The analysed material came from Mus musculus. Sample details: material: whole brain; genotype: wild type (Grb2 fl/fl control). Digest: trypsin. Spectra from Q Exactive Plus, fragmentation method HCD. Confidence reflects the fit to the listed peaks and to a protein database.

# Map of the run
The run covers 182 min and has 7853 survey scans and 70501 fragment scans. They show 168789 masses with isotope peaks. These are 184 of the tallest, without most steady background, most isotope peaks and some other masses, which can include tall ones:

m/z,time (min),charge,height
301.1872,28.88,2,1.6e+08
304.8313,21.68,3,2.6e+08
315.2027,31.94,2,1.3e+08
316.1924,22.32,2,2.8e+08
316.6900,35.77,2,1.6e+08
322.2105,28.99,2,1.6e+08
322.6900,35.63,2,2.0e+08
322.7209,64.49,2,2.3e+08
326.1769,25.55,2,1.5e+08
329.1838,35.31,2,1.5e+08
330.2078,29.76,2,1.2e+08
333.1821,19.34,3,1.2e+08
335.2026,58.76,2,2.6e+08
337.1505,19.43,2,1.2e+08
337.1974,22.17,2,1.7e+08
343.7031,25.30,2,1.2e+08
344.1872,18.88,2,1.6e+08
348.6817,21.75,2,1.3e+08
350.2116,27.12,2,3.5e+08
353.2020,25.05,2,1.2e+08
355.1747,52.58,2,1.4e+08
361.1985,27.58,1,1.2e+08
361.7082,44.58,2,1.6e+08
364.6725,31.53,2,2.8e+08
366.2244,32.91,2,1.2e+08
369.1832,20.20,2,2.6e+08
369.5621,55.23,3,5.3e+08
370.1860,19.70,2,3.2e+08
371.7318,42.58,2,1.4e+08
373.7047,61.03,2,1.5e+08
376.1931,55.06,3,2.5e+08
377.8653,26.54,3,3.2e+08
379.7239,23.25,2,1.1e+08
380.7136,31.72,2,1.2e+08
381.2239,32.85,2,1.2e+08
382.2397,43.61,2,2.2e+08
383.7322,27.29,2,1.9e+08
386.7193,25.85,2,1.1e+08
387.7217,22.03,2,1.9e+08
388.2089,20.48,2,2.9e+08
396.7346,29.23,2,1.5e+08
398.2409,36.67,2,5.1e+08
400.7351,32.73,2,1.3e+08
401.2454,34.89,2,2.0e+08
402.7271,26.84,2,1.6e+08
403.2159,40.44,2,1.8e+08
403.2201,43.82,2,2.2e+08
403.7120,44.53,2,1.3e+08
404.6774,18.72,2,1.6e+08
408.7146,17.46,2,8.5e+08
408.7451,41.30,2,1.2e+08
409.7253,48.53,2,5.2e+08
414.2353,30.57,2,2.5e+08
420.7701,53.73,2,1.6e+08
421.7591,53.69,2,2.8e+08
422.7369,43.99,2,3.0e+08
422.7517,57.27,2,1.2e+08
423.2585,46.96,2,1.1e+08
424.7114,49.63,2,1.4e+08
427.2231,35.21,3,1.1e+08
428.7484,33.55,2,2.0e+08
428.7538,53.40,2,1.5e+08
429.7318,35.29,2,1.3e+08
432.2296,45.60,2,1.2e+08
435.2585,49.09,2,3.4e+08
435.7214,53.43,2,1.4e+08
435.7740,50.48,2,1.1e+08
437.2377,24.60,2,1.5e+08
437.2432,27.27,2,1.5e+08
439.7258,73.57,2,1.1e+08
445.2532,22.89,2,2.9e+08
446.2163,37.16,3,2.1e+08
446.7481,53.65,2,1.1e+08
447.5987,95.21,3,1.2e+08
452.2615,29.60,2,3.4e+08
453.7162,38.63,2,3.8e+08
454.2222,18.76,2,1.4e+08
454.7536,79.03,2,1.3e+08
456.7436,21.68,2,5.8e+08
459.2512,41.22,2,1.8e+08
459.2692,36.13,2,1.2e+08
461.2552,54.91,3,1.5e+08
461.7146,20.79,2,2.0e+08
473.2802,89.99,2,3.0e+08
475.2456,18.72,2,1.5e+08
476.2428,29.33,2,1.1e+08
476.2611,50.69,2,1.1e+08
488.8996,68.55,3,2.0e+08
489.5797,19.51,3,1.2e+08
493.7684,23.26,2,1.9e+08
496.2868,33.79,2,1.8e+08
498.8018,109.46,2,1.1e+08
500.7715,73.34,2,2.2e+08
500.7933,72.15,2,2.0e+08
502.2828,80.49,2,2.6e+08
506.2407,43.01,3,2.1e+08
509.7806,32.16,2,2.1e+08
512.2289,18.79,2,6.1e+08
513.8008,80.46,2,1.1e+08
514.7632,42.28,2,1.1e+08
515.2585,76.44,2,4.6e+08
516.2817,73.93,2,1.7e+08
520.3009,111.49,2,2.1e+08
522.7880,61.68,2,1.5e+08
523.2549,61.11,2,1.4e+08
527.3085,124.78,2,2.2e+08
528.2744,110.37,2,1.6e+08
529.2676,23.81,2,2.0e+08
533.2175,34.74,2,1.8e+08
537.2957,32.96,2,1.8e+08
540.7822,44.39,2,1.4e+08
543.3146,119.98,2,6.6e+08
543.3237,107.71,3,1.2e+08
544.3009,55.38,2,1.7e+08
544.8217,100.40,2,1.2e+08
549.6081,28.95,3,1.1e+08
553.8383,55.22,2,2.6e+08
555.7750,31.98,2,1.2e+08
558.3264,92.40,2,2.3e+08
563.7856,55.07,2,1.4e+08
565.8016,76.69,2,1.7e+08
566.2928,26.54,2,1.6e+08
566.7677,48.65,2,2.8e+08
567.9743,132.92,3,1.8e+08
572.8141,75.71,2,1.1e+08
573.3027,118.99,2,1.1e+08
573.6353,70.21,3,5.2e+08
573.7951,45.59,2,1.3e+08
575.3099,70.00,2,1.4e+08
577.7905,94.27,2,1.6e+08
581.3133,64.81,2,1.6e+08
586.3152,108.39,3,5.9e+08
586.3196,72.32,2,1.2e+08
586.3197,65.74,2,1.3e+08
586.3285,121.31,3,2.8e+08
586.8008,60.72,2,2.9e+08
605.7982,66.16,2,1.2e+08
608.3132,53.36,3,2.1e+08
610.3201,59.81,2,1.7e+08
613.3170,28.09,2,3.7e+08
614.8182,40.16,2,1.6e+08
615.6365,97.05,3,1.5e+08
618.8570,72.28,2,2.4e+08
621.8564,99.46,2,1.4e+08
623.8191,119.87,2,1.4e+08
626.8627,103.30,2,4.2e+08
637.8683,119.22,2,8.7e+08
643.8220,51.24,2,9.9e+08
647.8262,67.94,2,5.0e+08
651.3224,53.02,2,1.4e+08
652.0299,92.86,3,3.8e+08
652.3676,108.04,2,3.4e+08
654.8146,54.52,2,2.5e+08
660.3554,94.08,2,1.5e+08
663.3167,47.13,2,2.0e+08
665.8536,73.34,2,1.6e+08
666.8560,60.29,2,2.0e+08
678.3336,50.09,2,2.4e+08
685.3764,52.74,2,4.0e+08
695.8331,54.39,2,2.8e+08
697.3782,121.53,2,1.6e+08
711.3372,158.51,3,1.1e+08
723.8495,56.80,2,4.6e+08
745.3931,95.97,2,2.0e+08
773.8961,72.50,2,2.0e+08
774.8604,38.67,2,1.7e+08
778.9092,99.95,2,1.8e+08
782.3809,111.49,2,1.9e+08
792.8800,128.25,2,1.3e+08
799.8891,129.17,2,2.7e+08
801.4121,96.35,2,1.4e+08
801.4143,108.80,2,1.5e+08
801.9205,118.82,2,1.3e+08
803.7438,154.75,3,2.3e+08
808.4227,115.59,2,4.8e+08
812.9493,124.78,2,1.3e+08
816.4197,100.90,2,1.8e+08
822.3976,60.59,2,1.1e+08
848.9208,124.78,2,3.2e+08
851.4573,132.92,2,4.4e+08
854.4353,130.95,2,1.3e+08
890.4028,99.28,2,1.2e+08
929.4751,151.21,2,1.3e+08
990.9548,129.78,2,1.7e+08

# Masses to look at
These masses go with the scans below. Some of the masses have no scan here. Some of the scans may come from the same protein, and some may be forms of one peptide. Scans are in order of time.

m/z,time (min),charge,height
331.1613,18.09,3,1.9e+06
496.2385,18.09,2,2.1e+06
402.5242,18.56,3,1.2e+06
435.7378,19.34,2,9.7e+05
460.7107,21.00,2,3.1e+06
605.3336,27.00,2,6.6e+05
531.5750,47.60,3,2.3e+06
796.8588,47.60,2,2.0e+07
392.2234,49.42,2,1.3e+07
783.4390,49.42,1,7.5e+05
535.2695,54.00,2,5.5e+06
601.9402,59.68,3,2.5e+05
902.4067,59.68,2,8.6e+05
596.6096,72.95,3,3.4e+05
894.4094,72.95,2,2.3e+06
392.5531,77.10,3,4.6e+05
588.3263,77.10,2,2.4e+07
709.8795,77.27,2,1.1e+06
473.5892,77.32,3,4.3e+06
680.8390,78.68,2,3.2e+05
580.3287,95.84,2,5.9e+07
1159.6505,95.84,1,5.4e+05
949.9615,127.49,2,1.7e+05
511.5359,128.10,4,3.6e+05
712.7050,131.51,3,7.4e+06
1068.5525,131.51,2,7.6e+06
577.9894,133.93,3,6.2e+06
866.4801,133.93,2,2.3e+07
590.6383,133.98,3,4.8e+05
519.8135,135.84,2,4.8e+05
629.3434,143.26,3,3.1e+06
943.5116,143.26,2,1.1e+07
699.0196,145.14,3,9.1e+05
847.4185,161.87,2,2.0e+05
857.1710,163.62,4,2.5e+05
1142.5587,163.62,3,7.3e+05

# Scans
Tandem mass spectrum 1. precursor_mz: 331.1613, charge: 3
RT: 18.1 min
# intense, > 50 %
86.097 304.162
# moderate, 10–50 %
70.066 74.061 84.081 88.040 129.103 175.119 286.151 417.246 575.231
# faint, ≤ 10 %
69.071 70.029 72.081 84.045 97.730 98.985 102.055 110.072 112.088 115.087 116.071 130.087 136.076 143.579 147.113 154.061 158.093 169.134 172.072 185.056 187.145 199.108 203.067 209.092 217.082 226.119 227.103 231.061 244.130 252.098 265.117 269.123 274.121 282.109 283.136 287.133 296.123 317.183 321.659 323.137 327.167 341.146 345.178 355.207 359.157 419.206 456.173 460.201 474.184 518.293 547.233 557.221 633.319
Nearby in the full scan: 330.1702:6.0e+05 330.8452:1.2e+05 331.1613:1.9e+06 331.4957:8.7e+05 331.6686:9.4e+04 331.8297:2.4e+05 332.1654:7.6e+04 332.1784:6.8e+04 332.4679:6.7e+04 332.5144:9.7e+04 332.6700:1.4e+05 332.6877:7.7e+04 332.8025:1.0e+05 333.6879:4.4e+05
Best hit: DDKDTIER
ID confidence: near certain
Runners-up: nothing close
Source protein: Ras-related C3 botulinum toxin substrate 3 (Rac3, P60764)
Fragment matches: 86.10 = immonium L/I, 304.16 = y2, 175.12 = y1, 84.08 = immonium K-NH3, 88.04 = a1, 286.15 = y2-H2O, 417.25 = y3, 575.23 = b5, 74.06 = immonium T, 474.18 = b4, 633.32 = y5, 84.05 = immonium E-H2O, 456.17 = b4-H2O, 557.22 = b5-H2O, 287.13 = y2-NH3, 244.13 = int. DK, 158.09 = y1-NH3, 518.29 = y4, 102.06 = immonium E, 341.15 = b3-H2O, 112.09 = immonium R-NH3, 359.16 = b3, 345.18 = int. KDT, 203.07 = a2, 547.23 = a5, 327.17 = int. KDT-H2O, 460.20 = int. DKDT, 143.58 = y2-H2O(2+), 231.06 = b2, 217.08 = int. DT

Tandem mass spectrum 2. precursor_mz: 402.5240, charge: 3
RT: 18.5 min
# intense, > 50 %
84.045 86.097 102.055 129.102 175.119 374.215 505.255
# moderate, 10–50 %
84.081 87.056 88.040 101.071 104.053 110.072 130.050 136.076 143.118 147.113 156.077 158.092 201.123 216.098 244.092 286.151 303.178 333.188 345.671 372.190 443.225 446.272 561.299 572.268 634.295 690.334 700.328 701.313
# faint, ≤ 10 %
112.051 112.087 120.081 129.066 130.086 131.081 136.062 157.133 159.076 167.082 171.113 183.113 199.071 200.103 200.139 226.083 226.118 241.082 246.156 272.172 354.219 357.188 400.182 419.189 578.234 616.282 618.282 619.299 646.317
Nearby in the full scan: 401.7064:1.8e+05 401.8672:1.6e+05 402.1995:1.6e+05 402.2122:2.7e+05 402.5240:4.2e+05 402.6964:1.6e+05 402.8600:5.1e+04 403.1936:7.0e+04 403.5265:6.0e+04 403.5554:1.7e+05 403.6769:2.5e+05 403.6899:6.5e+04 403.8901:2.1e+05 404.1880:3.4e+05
Best hit: AKGDAEEMAQR
ID confidence: near certain
Runners-up: nothing close
Source protein: Band 4.1-like protein 2 (Epb41l2, O70318)
Fragment matches: 374.22 = y3, 175.12 = y1, 102.06 = immonium E, 505.26 = y4, 84.05 = immonium E-H2O, 104.05 = immonium M, 84.08 = immonium K-NH3, 634.30 = y5, 303.18 = y2, 286.15 = y2-NH3, 701.31 = b7, 88.04 = immonium D, 443.23 = b5, 244.09 = int. GDA, 101.07 = immonium Q, 572.27 = b6, 372.19 = b4, 158.09 = y1-NH3, 357.19 = y3-NH3, 200.14 = b2, 616.28 = y5-H2O, 183.11 = b2-NH3, 120.08 = b3-H2O(2+), 112.09 = immonium R-NH3

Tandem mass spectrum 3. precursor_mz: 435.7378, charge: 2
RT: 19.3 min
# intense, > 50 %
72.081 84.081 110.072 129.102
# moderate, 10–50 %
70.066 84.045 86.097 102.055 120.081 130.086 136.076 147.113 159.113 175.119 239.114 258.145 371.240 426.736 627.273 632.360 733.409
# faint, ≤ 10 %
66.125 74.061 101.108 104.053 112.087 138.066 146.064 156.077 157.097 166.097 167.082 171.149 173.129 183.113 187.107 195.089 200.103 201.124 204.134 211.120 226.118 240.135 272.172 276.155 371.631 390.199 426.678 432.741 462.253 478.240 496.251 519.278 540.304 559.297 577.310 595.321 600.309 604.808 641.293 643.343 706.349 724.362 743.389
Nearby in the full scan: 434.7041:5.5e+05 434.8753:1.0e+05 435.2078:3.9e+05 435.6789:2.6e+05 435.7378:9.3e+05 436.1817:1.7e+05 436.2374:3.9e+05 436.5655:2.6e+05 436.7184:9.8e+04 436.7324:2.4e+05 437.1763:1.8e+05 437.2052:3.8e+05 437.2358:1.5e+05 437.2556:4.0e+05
Best hit: HTLGSVEK
ID confidence: near certain
Runners-up: nothing close
Source protein: TBC1 domain family member 10B (Tbc1d10b, Q8BHL3)
Fragment matches: 110.07 = immonium H, 72.08 = immonium V, 84.08 = immonium K-NH3, 129.10 = y1-H2O, 147.11 = y1, 86.10 = immonium L/I, 426.74 = p-H2O(2+), 130.09 = y1-NH3, 102.06 = immonium E, 239.11 = b2, 258.15 = y2-H2O, 84.05 = immonium E-H2O, 733.41 = y7, 159.11 = int. SV-CO, 632.36 = y6, 276.16 = y2, 577.31 = b6-H2O, 519.28 = y5, 478.24 = b5-H2O, 74.06 = immonium T, 496.25 = b5, 706.35 = b7-H2O, 211.12 = a2, 187.11 = int. SV, 595.32 = b6, 724.36 = b7, 101.11 = immonium K, 462.25 = y4

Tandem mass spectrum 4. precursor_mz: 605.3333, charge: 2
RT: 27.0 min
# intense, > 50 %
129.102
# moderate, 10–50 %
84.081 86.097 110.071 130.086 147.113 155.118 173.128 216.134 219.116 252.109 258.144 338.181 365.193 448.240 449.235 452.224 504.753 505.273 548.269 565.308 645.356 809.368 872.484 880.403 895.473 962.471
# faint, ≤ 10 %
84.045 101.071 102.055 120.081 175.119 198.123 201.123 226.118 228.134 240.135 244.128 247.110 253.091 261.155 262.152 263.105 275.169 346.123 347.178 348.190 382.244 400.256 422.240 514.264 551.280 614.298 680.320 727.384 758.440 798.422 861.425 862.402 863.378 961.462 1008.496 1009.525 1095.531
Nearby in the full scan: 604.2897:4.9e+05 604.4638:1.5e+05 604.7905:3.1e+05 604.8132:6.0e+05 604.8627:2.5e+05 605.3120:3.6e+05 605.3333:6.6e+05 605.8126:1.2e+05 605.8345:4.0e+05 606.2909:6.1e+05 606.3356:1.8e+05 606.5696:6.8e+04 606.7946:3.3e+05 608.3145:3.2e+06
Best hit: TVHNIPVTSNK
ID confidence: near certain
Runners-up: nothing close
Source protein: Active breakpoint cluster region-related protein (Abr, Q5SSL4)
Fragment matches: 129.10 = y1-H2O, 84.08 = immonium K-NH3, 110.07 = immonium H, 505.27 = y9(2+), 645.36 = y6, 86.10 = immonium L/I, 147.11 = y1, 173.13 = a2, 452.22 = b4, 872.48 = y8, 338.18 = b3, 130.09 = y1-NH3, 565.31 = b5, 365.19 = int. HNI, 449.24 = y4, 758.44 = y7, 348.19 = y3, 201.12 = b2, 261.16 = y2, 244.13 = y2-NH3
Probable second peptide in the scan: ISKAEEEFQK, 2+, precursor 604.81. Ions: 275.17 = y2, 400.26 = b4, 422.24 = y3, 551.28 = y4, 680.32 = y5, 809.37 = y6, 880.40 = y7, 1008.50 = y8, 1095.53 = y9

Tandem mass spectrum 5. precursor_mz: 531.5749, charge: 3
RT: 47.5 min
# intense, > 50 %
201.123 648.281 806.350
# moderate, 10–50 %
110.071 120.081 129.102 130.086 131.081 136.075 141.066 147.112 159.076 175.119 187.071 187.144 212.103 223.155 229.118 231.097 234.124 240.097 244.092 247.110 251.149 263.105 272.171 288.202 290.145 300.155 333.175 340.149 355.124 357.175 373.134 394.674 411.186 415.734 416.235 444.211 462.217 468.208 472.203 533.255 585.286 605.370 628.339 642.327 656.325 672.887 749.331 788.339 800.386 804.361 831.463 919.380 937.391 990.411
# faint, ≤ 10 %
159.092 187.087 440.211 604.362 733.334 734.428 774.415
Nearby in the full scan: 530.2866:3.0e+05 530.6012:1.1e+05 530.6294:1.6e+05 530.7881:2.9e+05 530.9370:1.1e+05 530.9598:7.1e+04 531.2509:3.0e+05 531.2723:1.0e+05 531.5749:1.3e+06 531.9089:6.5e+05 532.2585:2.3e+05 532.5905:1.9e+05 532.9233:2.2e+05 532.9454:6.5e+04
Best hit: VEQDLAMGTDAEGEK
ID confidence: near certain
Runners-up: nothing close
Source protein: Syntaxin-binding protein 1 (Stxbp1, O08599)
Fragment matches: 806.35 = y8, 201.12 = a2, 648.28 = y6, 533.26 = y5, 788.34 = y8-H2O, 229.12 = b2, 333.18 = y3, 129.10 = y1-H2O, 147.11 = y1, 244.09 = int. QD, 937.39 = y9, 357.18 = b3, 355.12 = int. EQD-H2O, 300.16 = int. DLA, 472.20 = b4, 749.33 = y7, 919.38 = y9-H2O, 462.22 = y4, 656.33 = b6, 130.09 = y1-NH3, 373.13 = int. EQD, 159.08 = int. GT, 990.41 = y10-H2O, 585.29 = b5, 340.15 = b3-NH3, 141.07 = int. GT-H2O, 394.67 = y8-H2O(2+), 444.21 = y4-H2O, 187.07 = int. DA, 131.08 = int. GT-CO

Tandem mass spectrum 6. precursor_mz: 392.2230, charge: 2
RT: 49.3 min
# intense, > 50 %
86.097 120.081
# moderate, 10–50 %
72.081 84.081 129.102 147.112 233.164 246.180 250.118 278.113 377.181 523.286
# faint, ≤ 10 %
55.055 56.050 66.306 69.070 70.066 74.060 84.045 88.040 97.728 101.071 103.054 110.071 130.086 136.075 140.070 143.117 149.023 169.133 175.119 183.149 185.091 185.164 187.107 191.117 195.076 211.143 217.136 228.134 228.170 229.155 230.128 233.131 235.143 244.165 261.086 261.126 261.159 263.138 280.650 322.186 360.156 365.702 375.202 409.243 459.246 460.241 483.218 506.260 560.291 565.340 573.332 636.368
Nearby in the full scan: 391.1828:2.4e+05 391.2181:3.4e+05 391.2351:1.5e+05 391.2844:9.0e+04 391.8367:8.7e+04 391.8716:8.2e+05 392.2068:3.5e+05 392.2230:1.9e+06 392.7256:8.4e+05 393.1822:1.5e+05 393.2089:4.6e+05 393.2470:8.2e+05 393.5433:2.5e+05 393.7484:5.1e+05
Best hit: (-17.03)-QLIAGGNK
ID confidence: very likely
Runners-up: nothing close
Source protein: Phosphopentomutase (Pgm2, Q7TSV4)
Fragment matches: 86.10 = immonium L/I, 523.29 = b6, 147.11 = y1, 129.10 = y1-H2O, 84.08 = immonium K-NH3, 130.09 = y1-NH3, 506.26 = b6-NH3, 409.24 = b4, 84.05 = a1, 101.07 = immonium Q

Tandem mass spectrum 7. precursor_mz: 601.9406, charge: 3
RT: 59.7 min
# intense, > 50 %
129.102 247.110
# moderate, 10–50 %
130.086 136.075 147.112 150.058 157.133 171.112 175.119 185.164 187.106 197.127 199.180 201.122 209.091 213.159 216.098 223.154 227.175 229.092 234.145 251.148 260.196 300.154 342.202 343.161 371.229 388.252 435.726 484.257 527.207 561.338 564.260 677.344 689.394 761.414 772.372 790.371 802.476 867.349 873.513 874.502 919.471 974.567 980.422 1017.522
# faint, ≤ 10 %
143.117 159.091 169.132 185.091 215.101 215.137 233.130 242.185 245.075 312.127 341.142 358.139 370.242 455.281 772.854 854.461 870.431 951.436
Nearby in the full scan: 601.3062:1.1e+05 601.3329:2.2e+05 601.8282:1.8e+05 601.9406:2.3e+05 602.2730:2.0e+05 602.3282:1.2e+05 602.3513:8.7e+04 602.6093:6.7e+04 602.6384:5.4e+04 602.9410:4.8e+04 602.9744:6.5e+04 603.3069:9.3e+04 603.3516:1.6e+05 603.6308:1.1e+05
Best hit: DPEGQPGGELM(+15.99)LGGTDSK
ID confidence: very likely
Runners-up: nothing close
Source protein: Cathepsin D (Ctsd, P18242)
Fragment matches: 129.10 = y1-H2O, 147.11 = y1, 564.26 = y6, 677.34 = y7, 130.09 = y1-NH3, 234.15 = y2, 527.21 = b5, 867.35 = b9, 980.42 = b10, 185.09 = a2

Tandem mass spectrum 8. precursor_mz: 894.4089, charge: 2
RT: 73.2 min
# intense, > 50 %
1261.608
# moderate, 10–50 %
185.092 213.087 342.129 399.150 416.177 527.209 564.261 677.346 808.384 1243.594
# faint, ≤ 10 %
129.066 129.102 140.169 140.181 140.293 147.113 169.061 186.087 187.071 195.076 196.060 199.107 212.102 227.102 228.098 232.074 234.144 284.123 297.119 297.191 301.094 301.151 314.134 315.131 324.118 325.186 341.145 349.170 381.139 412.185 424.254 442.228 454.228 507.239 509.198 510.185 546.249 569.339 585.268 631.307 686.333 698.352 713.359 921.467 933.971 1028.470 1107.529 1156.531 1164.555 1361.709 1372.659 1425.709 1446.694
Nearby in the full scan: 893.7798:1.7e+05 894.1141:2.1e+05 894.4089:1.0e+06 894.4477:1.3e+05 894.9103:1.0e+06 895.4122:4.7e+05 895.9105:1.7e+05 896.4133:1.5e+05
Against scan 7, the neutral mass is about 16.00 Da lighter. The peaks in common include scan 7's b5, y1, y2, y6 and y7.
Best hit: DPEGQPGGELMLGGTDSK
ID confidence: near certain
Runners-up: nothing close
Source protein: Cathepsin D (Ctsd, P18242)
Fragment matches: 1261.61 = y13, 527.21 = b5, 342.13 = b3, 564.26 = y6, 213.09 = b2, 677.35 = y7, 399.15 = b4, 185.09 = a2, 808.38 = y8, 1243.59 = y13-H2O, 227.10 = int. PE, 324.12 = b3-H2O, 631.31 = y13(2+), 1164.56 = y12, 921.47 = y9, 234.14 = y2, 1446.69 = y15, 585.27 = int. PGGELM, 1107.53 = y11, 341.15 = int. PGGE, 297.12 = int. EGQ-H2O, 381.14 = b4-H2O, 507.24 = y5, 454.23 = int. PGGEL, 314.13 = a3, 186.09 = int. GQ, 212.10 = int. PGG, 195.08 = b2-H2O, 284.12 = int. PEG, 686.33 = y14-H2O(2+), 510.19 = b5-NH3, 199.11 = int. PE-CO, 129.10 = y1-H2O, 169.06 = int. EG-H2O, 509.20 = b5-H2O, 546.25 = y6-H2O, 349.17 = y3, 147.11 = y1, 187.07 = int. EG, 315.13 = int. EGQ

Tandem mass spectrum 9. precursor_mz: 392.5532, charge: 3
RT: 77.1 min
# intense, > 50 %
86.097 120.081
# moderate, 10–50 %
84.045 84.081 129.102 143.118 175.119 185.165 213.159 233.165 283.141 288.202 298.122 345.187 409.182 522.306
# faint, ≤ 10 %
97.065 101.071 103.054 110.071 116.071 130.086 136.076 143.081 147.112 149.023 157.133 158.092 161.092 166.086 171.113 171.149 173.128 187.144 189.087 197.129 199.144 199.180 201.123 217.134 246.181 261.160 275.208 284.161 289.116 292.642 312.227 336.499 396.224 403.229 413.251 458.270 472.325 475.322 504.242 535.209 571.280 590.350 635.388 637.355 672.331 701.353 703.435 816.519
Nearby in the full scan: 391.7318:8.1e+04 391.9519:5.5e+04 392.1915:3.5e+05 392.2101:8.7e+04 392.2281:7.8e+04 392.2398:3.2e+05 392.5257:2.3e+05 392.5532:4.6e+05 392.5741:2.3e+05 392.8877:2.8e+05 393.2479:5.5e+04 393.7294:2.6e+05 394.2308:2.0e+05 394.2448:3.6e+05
Best hit: VLVVDQLSM(+15.99)R
ID confidence: very likely
Runners-up: nothing close
Source protein: Syntaxin-binding protein 1 (Stxbp1, O08599)
Fragment matches: 86.10 = immonium L/I, 345.19 = y3-CH4SO, 175.12 = y1, 409.18 = y3, 213.16 = b2, 84.05 = immonium Q-NH3, 185.17 = a2, 312.23 = b3, 458.27 = y4-CH4SO, 101.07 = immonium Q, 158.09 = y1-NH3, 637.36 = b6-NH3, 701.35 = y6-CH4SO

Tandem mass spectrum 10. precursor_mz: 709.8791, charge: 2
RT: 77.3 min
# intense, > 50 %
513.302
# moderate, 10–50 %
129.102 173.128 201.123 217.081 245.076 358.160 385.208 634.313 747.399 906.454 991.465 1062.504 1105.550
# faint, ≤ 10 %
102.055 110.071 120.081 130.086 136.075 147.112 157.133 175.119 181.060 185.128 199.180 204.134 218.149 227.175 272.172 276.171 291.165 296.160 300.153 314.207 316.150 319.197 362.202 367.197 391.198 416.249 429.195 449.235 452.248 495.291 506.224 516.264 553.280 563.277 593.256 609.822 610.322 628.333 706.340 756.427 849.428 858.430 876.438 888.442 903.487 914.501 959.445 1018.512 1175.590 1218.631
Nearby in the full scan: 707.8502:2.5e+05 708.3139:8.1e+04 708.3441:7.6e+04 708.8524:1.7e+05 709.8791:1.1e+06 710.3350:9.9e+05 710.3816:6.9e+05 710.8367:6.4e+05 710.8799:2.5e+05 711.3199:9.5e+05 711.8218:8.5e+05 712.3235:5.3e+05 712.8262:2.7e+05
Best hit: SLISDFKDPPTAK
ID confidence: near certain
Runners-up: nothing close
Source protein: Syntaxin-binding protein 1 (Stxbp1, O08599)
Fragment matches: 513.30 = y5, 173.13 = a2, 201.12 = b2, 906.45 = b8, 129.10 = y1-H2O, 1105.55 = y10, 495.29 = y5-H2O, 416.25 = y4, 120.08 = immonium F, 147.11 = y1, 130.09 = y1-NH3, 903.49 = y8, 314.21 = b3, 218.15 = y2, 553.28 = y10(2+), 199.18 = int. LI-CO, 1018.51 = y9, 888.44 = b8-H2O, 1218.63 = y11, 756.43 = y7, 628.33 = y6, 227.18 = int. LI, 610.32 = y6-H2O, 609.82 = y11(2+), 391.20 = int. DFK, 316.15 = int. ISD, 367.20 = int. PPTA, 319.20 = y3, 296.16 = int. PPT, 276.17 = int. FK, 506.22 = int. DFKD, 516.26 = b5, 452.25 = y8(2+)

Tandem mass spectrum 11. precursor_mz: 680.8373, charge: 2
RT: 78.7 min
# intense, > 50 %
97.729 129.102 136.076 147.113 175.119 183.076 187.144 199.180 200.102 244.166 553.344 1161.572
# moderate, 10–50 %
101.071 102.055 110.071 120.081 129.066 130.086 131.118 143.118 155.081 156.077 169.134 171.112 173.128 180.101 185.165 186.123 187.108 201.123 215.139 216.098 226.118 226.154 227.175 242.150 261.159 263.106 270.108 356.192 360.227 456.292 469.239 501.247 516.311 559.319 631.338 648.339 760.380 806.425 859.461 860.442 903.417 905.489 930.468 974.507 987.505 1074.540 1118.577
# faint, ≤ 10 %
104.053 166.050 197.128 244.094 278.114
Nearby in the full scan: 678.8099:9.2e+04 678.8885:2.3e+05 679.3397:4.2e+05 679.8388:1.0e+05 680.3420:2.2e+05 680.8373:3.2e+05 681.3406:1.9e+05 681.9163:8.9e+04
Best hit: AQSSGAVEDILDR
ID confidence: near certain
Runners-up: nothing close
Source protein: BET1-like protein (Bet1l, O35153)
Fragment matches: 1161.57 = y11, 175.12 = y1, 200.10 = b2, 183.08 = b2-NH3, 987.51 = y9, 1074.54 = y10, 760.38 = y6, 101.07 = immonium Q, 516.31 = y4, 216.10 = int. SGA, 631.34 = y5, 102.06 = immonium E, 270.11 = b3-NH3

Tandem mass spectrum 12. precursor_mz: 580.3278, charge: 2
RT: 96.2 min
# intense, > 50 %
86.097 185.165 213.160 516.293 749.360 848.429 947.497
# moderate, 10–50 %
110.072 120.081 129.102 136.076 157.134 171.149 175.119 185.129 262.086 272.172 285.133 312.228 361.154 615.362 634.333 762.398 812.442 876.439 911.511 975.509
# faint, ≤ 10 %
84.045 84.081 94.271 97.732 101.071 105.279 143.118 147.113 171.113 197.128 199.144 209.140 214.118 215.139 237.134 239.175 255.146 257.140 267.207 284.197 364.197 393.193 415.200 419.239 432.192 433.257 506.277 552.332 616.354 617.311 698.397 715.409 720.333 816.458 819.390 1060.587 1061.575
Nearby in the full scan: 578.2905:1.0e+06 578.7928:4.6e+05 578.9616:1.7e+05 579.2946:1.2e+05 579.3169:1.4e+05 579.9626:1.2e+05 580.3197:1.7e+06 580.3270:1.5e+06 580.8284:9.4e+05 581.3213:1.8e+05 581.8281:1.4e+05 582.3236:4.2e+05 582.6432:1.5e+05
Against scan 9, the neutral mass is about 16.00 Da lighter. Recurring here: scan 9's b2, b3 and y1. Shifted by that mass: that scan's y3 to 393.19.
Best hit: VLVVDQLSMR
ID confidence: near certain
Runners-up: nothing close
Source protein: Syntaxin-binding protein 1 (Stxbp1, O08599)
Fragment matches: 86.10 = immonium L/I, 213.16 = b2, 185.17 = a2, 848.43 = y7, 947.50 = y8, 749.36 = y6, 634.33 = y5, 175.12 = y1, 171.15 = int. VV-CO, 312.23 = b3, 393.19 = y3, 199.14 = int. VV, 84.05 = immonium Q-NH3, 506.28 = y4, 1060.59 = y9, 101.07 = immonium Q, 617.31 = y5-NH3

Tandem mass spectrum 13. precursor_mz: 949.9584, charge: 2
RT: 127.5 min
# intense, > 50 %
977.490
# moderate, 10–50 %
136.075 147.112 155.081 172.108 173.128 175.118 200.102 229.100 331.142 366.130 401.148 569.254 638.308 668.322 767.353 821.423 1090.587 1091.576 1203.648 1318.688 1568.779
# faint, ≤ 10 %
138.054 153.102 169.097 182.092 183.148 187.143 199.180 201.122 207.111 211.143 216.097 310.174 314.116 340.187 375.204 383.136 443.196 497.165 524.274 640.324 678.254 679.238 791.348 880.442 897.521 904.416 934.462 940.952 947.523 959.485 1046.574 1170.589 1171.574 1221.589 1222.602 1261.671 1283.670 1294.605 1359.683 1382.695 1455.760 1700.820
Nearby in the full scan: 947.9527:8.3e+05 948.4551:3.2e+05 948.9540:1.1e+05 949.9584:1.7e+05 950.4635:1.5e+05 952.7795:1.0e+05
Best hit: QAMSYDLLPIENDVYK
ID confidence: very likely
Runners-up: nothing close
Source protein: Syntaxin-binding protein 1 (Stxbp1, O08599)
Fragment matches: 977.49 = y8, 569.25 = int. PIEND, 136.08 = immonium Y, 1090.59 = y9, 366.13 = int. SYD, 638.31 = y5, 331.14 = b3, 200.10 = b2, 1203.65 = y10, 668.32 = int. PIENDV, 767.35 = y6, 172.11 = a2, 1318.69 = y11, 401.15 = b4-NH3, 1568.78 = y13, 147.11 = y1, 310.17 = y2, 791.35 = b7-H2O, 679.24 = b6-NH3, 880.44 = y7, 340.19 = int. PIE, 182.09 = b2-H2O, 940.95 = p-H2O(2+), 314.12 = b3-NH3, 904.42 = b8-H2O, 678.25 = b6-H2O, 524.27 = y4, 497.17 = int. MSYD, 959.49 = y8-H2O, 183.15 = int. LP-CO, 211.14 = int. LP

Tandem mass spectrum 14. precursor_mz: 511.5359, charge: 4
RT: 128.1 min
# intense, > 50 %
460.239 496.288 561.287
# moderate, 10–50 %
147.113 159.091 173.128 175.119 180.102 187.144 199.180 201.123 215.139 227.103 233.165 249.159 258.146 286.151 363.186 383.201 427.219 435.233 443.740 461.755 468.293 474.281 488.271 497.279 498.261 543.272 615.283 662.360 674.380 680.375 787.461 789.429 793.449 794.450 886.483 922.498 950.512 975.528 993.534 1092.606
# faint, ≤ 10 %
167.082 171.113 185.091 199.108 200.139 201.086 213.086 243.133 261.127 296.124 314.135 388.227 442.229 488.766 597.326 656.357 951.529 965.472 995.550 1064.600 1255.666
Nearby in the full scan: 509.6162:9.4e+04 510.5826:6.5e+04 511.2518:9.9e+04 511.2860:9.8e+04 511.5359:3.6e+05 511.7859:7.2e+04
Best hit: REPLPSLEAVYLITPSEK at M+1
ID confidence: near certain
Runners-up: nothing close
Source protein: Syntaxin-binding protein 1 (Stxbp1, O08599)
Fragment matches: 460.24 = y4, 496.29 = b4, 561.29 = y5, 674.38 = y6, 468.29 = a4, 993.53 = b9, 497.28 = b9(2+), 383.20 = b3, 286.15 = b2, 1092.61 = b10, 461.76 = b8(2+), 662.36 = b6-H2O, 787.46 = y7, 363.19 = y3, 794.45 = b7 iso1, 488.27 = b9-H2O(2+), 147.11 = y1, 793.45 = b7, 950.51 = y8, 680.38 = b6, 922.50 = b8, 201.12 = int. SL, 975.53 = b9-H2O, 258.15 = y2-H2O, 543.27 = y5-H2O, 427.22 = int. PSLE, 173.13 = int. SL-CO, 227.10 = int. EP, 187.14 = int. IT-CO, 215.14 = int. IT, 185.09 = int. PS, 442.23 = y4-H2O, 1255.67 = b11, 201.09 = int. EA, 488.77 = b9-NH3(2+), 171.11 = int. AV, 199.11 = int. TP, 388.23 = b7-H2O(2+), 296.12 = int. PSE-H2O, 314.14 = int. PSE, 597.33 = int. PSLEAV, 243.13 = int. LE, 656.36 = y6-H2O, 167.08 = int. PS-H2O

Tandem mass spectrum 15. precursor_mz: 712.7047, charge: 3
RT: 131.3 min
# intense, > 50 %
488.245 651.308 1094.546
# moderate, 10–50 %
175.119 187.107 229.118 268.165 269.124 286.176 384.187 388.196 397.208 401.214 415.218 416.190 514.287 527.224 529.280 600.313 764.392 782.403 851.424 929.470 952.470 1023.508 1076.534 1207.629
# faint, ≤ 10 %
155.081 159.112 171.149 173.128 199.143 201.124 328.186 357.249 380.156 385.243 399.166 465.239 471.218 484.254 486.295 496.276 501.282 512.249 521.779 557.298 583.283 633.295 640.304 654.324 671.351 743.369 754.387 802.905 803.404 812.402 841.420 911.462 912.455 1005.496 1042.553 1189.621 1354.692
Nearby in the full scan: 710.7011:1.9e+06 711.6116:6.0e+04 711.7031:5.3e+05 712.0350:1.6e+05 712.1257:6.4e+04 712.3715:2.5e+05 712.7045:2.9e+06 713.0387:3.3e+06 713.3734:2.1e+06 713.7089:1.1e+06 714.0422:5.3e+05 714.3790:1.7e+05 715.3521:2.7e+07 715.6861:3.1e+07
Best hit: VSVVEPGNFIAATSLYSPER
ID confidence: near certain
Runners-up: nothing close
Source protein: D-beta-hydroxybutyrate dehydrogenase, mitochondrial (Bdh1, Q80XN0)
Fragment matches: 651.31 = y5, 1094.55 = y10, 488.25 = y4, 851.42 = y7, 764.39 = y6, 952.47 = y8, 268.17 = b3-H2O, 1023.51 = y9, 929.47 = b9, 416.19 = int. PGNF, 269.12 = int. PGN, 286.18 = b3, 401.21 = y3, 175.12 = y1, 384.19 = y3-NH3, 1076.53 = y10-H2O, 187.11 = b2, 782.40 = b8, 415.22 = int. SVVE, 1207.63 = y11, 229.12 = int. VE, 529.28 = int. PGNFI, 514.29 = b5, 600.31 = int. PGNFIA, 385.24 = b4, 1005.50 = y9-H2O, 159.11 = a2, 357.25 = a4, 496.28 = b5-H2O, 171.15 = int. VV-CO, 328.19 = int. VVE, 201.12 = int. SL, 173.13 = int. SL-CO, 471.22 = y4-NH3, 199.14 = int. VV, 803.40 = y15-NH3(2+), 1042.55 = b10, 1189.62 = y11-H2O, 802.91 = y15-H2O(2+), 633.30 = y5-H2O, 1354.69 = y12, 911.46 = b9-H2O, 486.30 = a5, 155.08 = int. PG

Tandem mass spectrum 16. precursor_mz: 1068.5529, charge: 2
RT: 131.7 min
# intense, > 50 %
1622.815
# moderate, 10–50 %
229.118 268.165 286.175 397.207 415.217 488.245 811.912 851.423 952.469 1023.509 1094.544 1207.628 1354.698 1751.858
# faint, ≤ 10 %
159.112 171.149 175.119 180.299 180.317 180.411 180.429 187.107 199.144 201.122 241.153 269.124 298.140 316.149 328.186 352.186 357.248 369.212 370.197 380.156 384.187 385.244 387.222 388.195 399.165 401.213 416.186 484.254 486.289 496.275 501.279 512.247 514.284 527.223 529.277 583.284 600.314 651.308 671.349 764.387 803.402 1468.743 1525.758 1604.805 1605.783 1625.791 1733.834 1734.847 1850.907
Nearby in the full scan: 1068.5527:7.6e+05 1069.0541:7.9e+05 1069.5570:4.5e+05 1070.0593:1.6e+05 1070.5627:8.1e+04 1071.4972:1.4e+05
Same neutral mass as scan 15, at another charge and at about the same time. Recurring here: scan 15's y5, y6, y7, y8, y9, y10, y11 and y12.
Best hit: VSVVEPGNFIAATSLYSPER
ID confidence: near certain
Runners-up: nothing close
Source protein: D-beta-hydroxybutyrate dehydrogenase, mitochondrial (Bdh1, Q80XN0)
Fragment matches: 1622.82 = y15, 1094.54 = y10, 268.17 = b3-H2O, 286.18 = b3, 1207.63 = y11, 1023.51 = y9, 1751.86 = y16, 415.22 = int. SVVE, 952.47 = y8, 488.25 = y4, 229.12 = int. VE, 811.91 = y15(2+), 1354.70 = y12, 851.42 = y7, 187.11 = b2, 401.21 = y3, 269.12 = int. PGN, 385.24 = b4, 1525.76 = y14, 357.25 = a4, 651.31 = y5, 529.28 = int. PGNFI, 328.19 = int. VVE, 175.12 = y1, 1605.78 = y15-NH3, 764.39 = y6, 1468.74 = y13, 1734.85 = y16-H2O iso1, 1850.91 = y17, 199.14 = int. VV, 171.15 = int. VV-CO, 486.29 = a5, 600.31 = int. PGNFIA, 159.11 = a2, 514.28 = b5, 201.12 = int. SL, 496.28 = b5-H2O, 1733.83 = y16-H2O, 803.40 = y15-NH3(2+), 1604.81 = y15-H2O, 384.19 = y3-NH3

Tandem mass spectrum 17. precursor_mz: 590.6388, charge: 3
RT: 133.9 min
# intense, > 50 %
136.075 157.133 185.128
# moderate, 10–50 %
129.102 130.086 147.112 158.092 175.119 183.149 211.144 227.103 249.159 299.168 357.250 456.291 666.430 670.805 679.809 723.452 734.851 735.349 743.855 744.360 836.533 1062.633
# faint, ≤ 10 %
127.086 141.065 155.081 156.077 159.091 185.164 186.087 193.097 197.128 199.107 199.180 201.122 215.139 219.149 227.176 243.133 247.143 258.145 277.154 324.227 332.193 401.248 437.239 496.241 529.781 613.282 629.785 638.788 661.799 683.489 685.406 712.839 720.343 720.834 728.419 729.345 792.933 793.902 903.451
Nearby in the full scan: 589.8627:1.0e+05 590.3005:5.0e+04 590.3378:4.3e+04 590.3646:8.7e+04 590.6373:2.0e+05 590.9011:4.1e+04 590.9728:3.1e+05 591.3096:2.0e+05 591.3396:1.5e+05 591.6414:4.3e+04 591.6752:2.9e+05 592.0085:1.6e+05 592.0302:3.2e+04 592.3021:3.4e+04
Best hit: AIVPILLDANVSTYDK, carrying a calcium ion in place of two protons (+37.947 Da) at an undetermined site
ID confidence: toss-up
Runners-up: nothing close
Source protein: Syntaxin-binding protein 1 (Stxbp1, O08599), if the peptide is right
Fragment matches: 157.13 = a2, 136.08 = immonium Y, 185.13 = b2, 129.10 = y1-H2O, 744.36 = y13(2+) iso1, 743.86 = y13(2+), 147.11 = y1, 130.09 = y1-NH3, 735.35 = y13-NH3(2+), 734.85 = y13-H2O(2+), 496.24 = y13(3+), 324.23 = int. PIL, 613.28 = y5, 638.79 = y11(2+), 629.79 = y11-H2O(2+)

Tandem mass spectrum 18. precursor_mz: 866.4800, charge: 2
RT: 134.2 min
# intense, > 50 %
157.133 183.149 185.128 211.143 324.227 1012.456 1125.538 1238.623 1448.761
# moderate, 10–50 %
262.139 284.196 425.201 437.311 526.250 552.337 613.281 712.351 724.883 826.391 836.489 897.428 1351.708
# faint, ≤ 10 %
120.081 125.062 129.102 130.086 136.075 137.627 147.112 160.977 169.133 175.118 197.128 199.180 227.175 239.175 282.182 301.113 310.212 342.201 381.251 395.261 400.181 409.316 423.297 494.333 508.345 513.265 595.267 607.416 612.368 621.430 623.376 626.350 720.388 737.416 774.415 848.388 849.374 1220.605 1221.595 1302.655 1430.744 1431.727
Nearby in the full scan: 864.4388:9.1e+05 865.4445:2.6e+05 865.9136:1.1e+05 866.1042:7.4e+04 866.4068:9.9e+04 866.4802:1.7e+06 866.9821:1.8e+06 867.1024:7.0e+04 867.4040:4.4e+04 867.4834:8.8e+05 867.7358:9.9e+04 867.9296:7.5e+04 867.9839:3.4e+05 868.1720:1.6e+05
Best hit: AIVPILLDANVSTYDK
ID confidence: near certain
Runners-up: nothing close
Source protein: Syntaxin-binding protein 1 (Stxbp1, O08599)
Fragment matches: 183.15 = int. PI-CO, 185.13 = b2, 1238.62 = y11, 211.14 = int. PI, 1125.54 = y10, 1448.76 = y13, 1012.46 = y9, 157.13 = a2, 324.23 = int. PIL, 897.43 = y8, 613.28 = y5, 724.88 = y13(2+), 826.39 = y7, 1351.71 = y12, 552.34 = int. PILLD, 425.20 = y3, 526.25 = y4, 437.31 = int. PILL, 284.20 = b3, 712.35 = y6, 262.14 = y2, 197.13 = int. VP, 199.18 = int. IL-CO, 147.11 = y1, 310.21 = int. IVP, 400.18 = int. DANV, 129.10 = y1-H2O, 136.08 = immonium Y, 227.18 = int. IL, 381.25 = b4, 623.38 = int. PILLDA, 423.30 = int. IVPI, 169.13 = int. VP-CO, 130.09 = y1-NH3, 1221.60 = y11-NH3, 1431.73 = y13-NH3, 774.42 = y14(2+), 1220.61 = y11-H2O, 494.33 = b5, 607.42 = b6, 595.27 = y5-H2O, 1430.74 = y13-H2O, 301.11 = int. DAN, 342.20 = int. LLD

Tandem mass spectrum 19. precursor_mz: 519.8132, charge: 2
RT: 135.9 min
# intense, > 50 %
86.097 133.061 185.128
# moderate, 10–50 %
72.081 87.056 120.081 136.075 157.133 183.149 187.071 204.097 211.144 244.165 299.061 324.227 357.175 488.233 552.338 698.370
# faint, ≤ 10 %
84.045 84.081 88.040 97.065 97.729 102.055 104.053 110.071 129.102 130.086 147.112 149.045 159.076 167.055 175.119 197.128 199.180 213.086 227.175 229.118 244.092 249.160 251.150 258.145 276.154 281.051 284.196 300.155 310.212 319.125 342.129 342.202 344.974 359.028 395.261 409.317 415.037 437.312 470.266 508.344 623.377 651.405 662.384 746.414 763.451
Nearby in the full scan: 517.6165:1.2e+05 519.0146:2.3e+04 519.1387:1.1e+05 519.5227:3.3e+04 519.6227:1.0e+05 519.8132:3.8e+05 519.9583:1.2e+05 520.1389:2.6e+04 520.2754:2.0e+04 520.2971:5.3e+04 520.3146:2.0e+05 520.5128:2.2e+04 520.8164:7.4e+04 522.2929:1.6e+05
Compared with scan 18, this peptide measures about 693.33 Da lighter. Shared peaks include scan 18's b2 and b3. Shifted by that mass: that scan's y7 to 133.06 (y1 here), y8 to 204.10 (y2 here), y9 to 319.13 (y3 here).
Best hit: AIVPILLDAN
ID confidence: near certain
Runners-up: nothing close
Source protein: Syntaxin-binding protein 1 (Stxbp1, O08599)
Fragment matches: 86.10 = immonium L/I, 133.06 = y1, 185.13 = b2, 157.13 = a2, 324.23 = int. PIL, 72.08 = immonium V, 552.34 = int. PILLD, 187.07 = y2-NH3, 87.06 = immonium N, 204.10 = y2, 437.31 = int. PILL, 284.20 = b3, 342.20 = int. LLD, 88.04 = immonium D, 310.21 = int. IVP, 300.16 = int. LDA, 623.38 = int. PILLDA, 319.13 = y3

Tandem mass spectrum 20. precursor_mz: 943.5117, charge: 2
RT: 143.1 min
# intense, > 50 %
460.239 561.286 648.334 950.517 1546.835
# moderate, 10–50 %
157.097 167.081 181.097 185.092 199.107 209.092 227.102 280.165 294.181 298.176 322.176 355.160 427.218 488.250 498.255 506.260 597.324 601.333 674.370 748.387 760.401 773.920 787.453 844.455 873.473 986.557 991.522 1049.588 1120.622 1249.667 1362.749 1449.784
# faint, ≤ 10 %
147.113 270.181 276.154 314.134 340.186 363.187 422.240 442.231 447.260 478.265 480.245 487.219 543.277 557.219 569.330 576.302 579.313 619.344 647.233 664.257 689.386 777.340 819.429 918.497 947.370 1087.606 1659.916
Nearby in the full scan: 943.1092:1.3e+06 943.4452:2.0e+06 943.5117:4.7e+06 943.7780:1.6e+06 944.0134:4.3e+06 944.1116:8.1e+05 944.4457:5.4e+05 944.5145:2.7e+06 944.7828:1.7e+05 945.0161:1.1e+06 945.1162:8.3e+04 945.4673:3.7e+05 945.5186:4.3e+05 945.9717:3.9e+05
Best hit: EPLPSLEAVYLITPSEK
ID confidence: near certain
Runners-up: nothing close
Source protein: Syntaxin-binding protein 1 (Stxbp1, O08599)
Fragment matches: 460.24 = y4, 561.29 = y5, 950.52 = y8, 1546.84 = y14, 1120.62 = y10, 1249.67 = y11, 427.22 = int. PSLE, 498.26 = int. PSLEA, 787.45 = y7, 1049.59 = y9, 674.37 = y6, 597.32 = int. PSLEAV, 167.08 = int. PS-H2O, 199.11 = a2, 506.26 = b5-H2O, 280.17 = int. LPS-H2O, 1362.75 = y12, 227.10 = b2, 185.09 = int. PS, 157.10 = int. PS-CO, 1449.78 = y13, 298.18 = int. LPS, 773.92 = y14(2+), 209.09 = b2-H2O, 322.18 = b3-H2O, 748.39 = b7-H2O, 442.23 = y4-H2O, 363.19 = y3, 543.28 = y5-H2O, 819.43 = b8-H2O, 340.19 = b3, 918.50 = b9-H2O, 619.34 = b6-H2O, 314.13 = int. PSE, 147.11 = y1, 447.26 = int. AVYL, 276.15 = y2, 1659.92 = y15

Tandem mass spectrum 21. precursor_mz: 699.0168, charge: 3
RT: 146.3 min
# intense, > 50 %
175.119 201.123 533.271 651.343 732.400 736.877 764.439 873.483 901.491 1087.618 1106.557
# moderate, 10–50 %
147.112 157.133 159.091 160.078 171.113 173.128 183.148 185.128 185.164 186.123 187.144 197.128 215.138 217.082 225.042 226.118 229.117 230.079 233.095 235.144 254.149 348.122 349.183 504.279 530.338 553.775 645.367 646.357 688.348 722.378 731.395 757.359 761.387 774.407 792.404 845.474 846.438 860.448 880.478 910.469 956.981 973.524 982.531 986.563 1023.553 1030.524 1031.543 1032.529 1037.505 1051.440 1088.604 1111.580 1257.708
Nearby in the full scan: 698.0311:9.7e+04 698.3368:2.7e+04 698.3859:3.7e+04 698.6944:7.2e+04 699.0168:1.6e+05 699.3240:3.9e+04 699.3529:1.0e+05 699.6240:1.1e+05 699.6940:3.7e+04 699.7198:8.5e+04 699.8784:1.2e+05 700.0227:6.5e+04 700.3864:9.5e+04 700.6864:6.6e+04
Best hit: MTDIM(+15.99)TEGITIVEDINKR
ID confidence: near certain
Runners-up: nothing close
Source protein: Syntaxin-binding protein 1 (Stxbp1, O08599)
Fragment matches: 175.12 = y1, 873.48 = y7, 1087.62 = y9, 774.41 = y6, 1257.71 = y11, 986.56 = y8, 530.34 = y4, 645.37 = y5, 348.12 = b3, 233.10 = b2

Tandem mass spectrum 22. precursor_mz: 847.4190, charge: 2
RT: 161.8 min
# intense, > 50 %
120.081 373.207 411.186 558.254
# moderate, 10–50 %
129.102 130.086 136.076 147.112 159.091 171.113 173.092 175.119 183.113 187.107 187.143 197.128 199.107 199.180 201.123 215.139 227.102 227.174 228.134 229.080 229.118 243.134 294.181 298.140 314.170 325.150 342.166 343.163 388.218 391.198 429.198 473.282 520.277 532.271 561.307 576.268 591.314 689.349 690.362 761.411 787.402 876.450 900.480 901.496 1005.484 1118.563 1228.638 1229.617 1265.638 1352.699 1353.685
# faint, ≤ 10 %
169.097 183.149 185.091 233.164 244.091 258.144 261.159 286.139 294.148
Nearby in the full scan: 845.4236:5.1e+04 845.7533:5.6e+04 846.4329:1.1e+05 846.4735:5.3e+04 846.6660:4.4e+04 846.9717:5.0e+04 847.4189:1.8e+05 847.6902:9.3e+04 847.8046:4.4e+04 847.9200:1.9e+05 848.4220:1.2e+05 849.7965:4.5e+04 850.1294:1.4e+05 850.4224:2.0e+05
Best hit: (+42.01)-ADLSFIEDAVAFPEK
ID confidence: near certain
Runners-up: nothing close
Source protein: Carbonic anhydrase-related protein (Ca8, P28651)
Fragment matches: 411.19 = b4-H2O, 373.21 = y3, 120.08 = immonium F, 558.25 = b5-H2O, 520.28 = y4, 129.10 = y1-H2O, 342.17 = b3, 147.11 = y1, 201.12 = int. LS, 1005.48 = y9, 227.10 = int. PE, 689.35 = b6, 314.17 = a3, 1118.56 = y10, 229.08 = b2, 429.20 = b4, 591.31 = y5, 199.11 = int. PE-CO, 130.09 = y1-NH3, 576.27 = b5, 1265.64 = y11, 171.11 = int. AV, 876.45 = y8, 761.41 = y7, 215.14 = int. IE-CO, 243.13 = int. IE, 229.12 = int. DL, 183.11 = int. LS-H2O, 286.14 = int. DAV, 261.16 = int. FI, 233.16 = int. FI-CO, 258.14 = y2-H2O

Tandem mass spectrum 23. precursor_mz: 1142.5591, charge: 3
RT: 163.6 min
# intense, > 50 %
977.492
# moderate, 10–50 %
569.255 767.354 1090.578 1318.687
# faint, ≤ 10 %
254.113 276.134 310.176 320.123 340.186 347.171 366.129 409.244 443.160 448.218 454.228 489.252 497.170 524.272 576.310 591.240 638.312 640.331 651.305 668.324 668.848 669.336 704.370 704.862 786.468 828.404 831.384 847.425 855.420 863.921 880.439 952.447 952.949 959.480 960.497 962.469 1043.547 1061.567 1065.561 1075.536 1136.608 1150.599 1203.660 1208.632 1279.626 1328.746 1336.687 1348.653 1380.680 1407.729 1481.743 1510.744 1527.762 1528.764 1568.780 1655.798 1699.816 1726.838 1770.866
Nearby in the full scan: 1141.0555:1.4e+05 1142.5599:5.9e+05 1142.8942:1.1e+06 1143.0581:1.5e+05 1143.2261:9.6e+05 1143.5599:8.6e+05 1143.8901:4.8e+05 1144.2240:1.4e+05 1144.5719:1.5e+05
Relative to scan 13, the neutral mass is about 1526.75 Da heavier. Shared peaks include that scan's y5, y6, y7, y8, y9, y10, y11 and y13. Shifted by that mass: scan 13's b2 to 1726.84 (b16 here).
Best hit: GFDPSSPVLHELTFQAMSYDLLPIENDVYK
ID confidence: near certain
Runners-up: nothing close
Source protein: Syntaxin-binding protein 1 (Stxbp1, O08599)
Fragment matches: 977.49 = y8, 1090.58 = y9, 569.26 = int. PIEND, 1318.69 = y11, 767.35 = y6, 1203.66 = y10, 1568.78 = y13, 638.31 = y5, 1528.76 = b14 iso1, 668.32 = int. PIENDV, 366.13 = int. SYD, 1481.74 = y12, 1726.84 = b16, 1655.80 = b15, 489.25 = y8(2+), 1527.76 = b14, 1699.82 = y14, 1279.63 = b12, 524.27 = y4, 863.92 = b16(2+), 310.18 = y2, 340.19 = int. PIE, 828.40 = b15(2+), 959.48 = y8-H2O, 276.13 = int. FQ, 1380.68 = b13, 497.17 = int. MSYD, 1770.87 = y15, 591.24 = b6, 454.23 = int. PIEN, 880.44 = y7, 855.42 = b16-NH3(2+), 320.12 = b3, 409.24 = y3, 347.17 = int. FQA, 448.22 = int. TFQA, 576.31 = int. PVLHE

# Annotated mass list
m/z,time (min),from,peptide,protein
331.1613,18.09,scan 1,DDKDTIER,Rac3
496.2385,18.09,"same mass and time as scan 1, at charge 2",DDKDTIER,Rac3
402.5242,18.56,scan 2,AKGDAEEMAQR,Epb41l2
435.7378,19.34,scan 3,HTLGSVEK,Tbc1d10b
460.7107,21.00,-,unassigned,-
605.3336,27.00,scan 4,TVHNIPVTSNK,Abr
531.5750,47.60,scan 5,VEQDLAMGTDAEGEK,Stxbp1
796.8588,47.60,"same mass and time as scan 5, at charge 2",VEQDLAMGTDAEGEK,Stxbp1
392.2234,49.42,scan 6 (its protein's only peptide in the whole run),(-17.03)-QLIAGGNK,Pgm2 (rests on one peptide)
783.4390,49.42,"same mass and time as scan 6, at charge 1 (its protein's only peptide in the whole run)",(-17.03)-QLIAGGNK,Pgm2 (rests on one peptide)
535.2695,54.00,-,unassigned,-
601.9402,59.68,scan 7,DPEGQPGGELM(+15.99)LGGTDSK,Ctsd
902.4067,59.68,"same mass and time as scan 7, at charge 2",DPEGQPGGELM(+15.99)LGGTDSK,Ctsd
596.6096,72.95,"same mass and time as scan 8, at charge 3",DPEGQPGGELMLGGTDSK,Ctsd
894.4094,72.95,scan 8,DPEGQPGGELMLGGTDSK,Ctsd
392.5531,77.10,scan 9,VLVVDQLSM(+15.99)R,Stxbp1
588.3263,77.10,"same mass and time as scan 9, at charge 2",VLVVDQLSM(+15.99)R,Stxbp1
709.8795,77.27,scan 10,SLISDFKDPPTAK,Stxbp1
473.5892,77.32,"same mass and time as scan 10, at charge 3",SLISDFKDPPTAK,Stxbp1
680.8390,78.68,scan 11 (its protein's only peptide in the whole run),AQSSGAVEDILDR,Bet1l (rests on one peptide)
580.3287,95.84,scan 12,VLVVDQLSMR,Stxbp1
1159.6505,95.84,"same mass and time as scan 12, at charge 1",VLVVDQLSMR,Stxbp1
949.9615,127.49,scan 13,QAMSYDLLPIENDVYK,Stxbp1
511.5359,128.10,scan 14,REPLPSLEAVYLITPSEK at M+1,Stxbp1
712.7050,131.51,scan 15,VSVVEPGNFIAATSLYSPER,Bdh1
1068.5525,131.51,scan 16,VSVVEPGNFIAATSLYSPER,Bdh1
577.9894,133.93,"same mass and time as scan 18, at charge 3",AIVPILLDANVSTYDK,Stxbp1
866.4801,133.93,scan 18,AIVPILLDANVSTYDK,Stxbp1
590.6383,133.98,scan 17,AIVPILLDANVSTYDK with a calcium ion in place of two protons (+37.947 Da) (unlocalised) (only a guess),"Stxbp1, if the peptide is right"
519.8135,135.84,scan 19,AIVPILLDAN,Stxbp1
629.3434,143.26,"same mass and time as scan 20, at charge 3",EPLPSLEAVYLITPSEK,Stxbp1
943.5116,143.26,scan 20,EPLPSLEAVYLITPSEK,Stxbp1
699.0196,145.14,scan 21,MTDIM(+15.99)TEGITIVEDINKR,Stxbp1
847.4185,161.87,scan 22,(+42.01)-ADLSFIEDAVAFPEK,Ca8
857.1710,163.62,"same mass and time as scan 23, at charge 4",GFDPSSPVLHELTFQAMSYDLLPIENDVYK,Stxbp1
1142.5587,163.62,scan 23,GFDPSSPVLHELTFQAMSYDLLPIENDVYK,Stxbp1

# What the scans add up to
- Scans 5, 9, 10, 12, 13, 14, 18, 19, 20, 21 and 23: 10 peptides of Syntaxin-binding protein 1 (Stxbp1, O08599). These scans cover residues 30-39, 47-82, 86-98, 236-265, 368-382 and 389-404 of its 594 residues. Scan 17 may belong here too.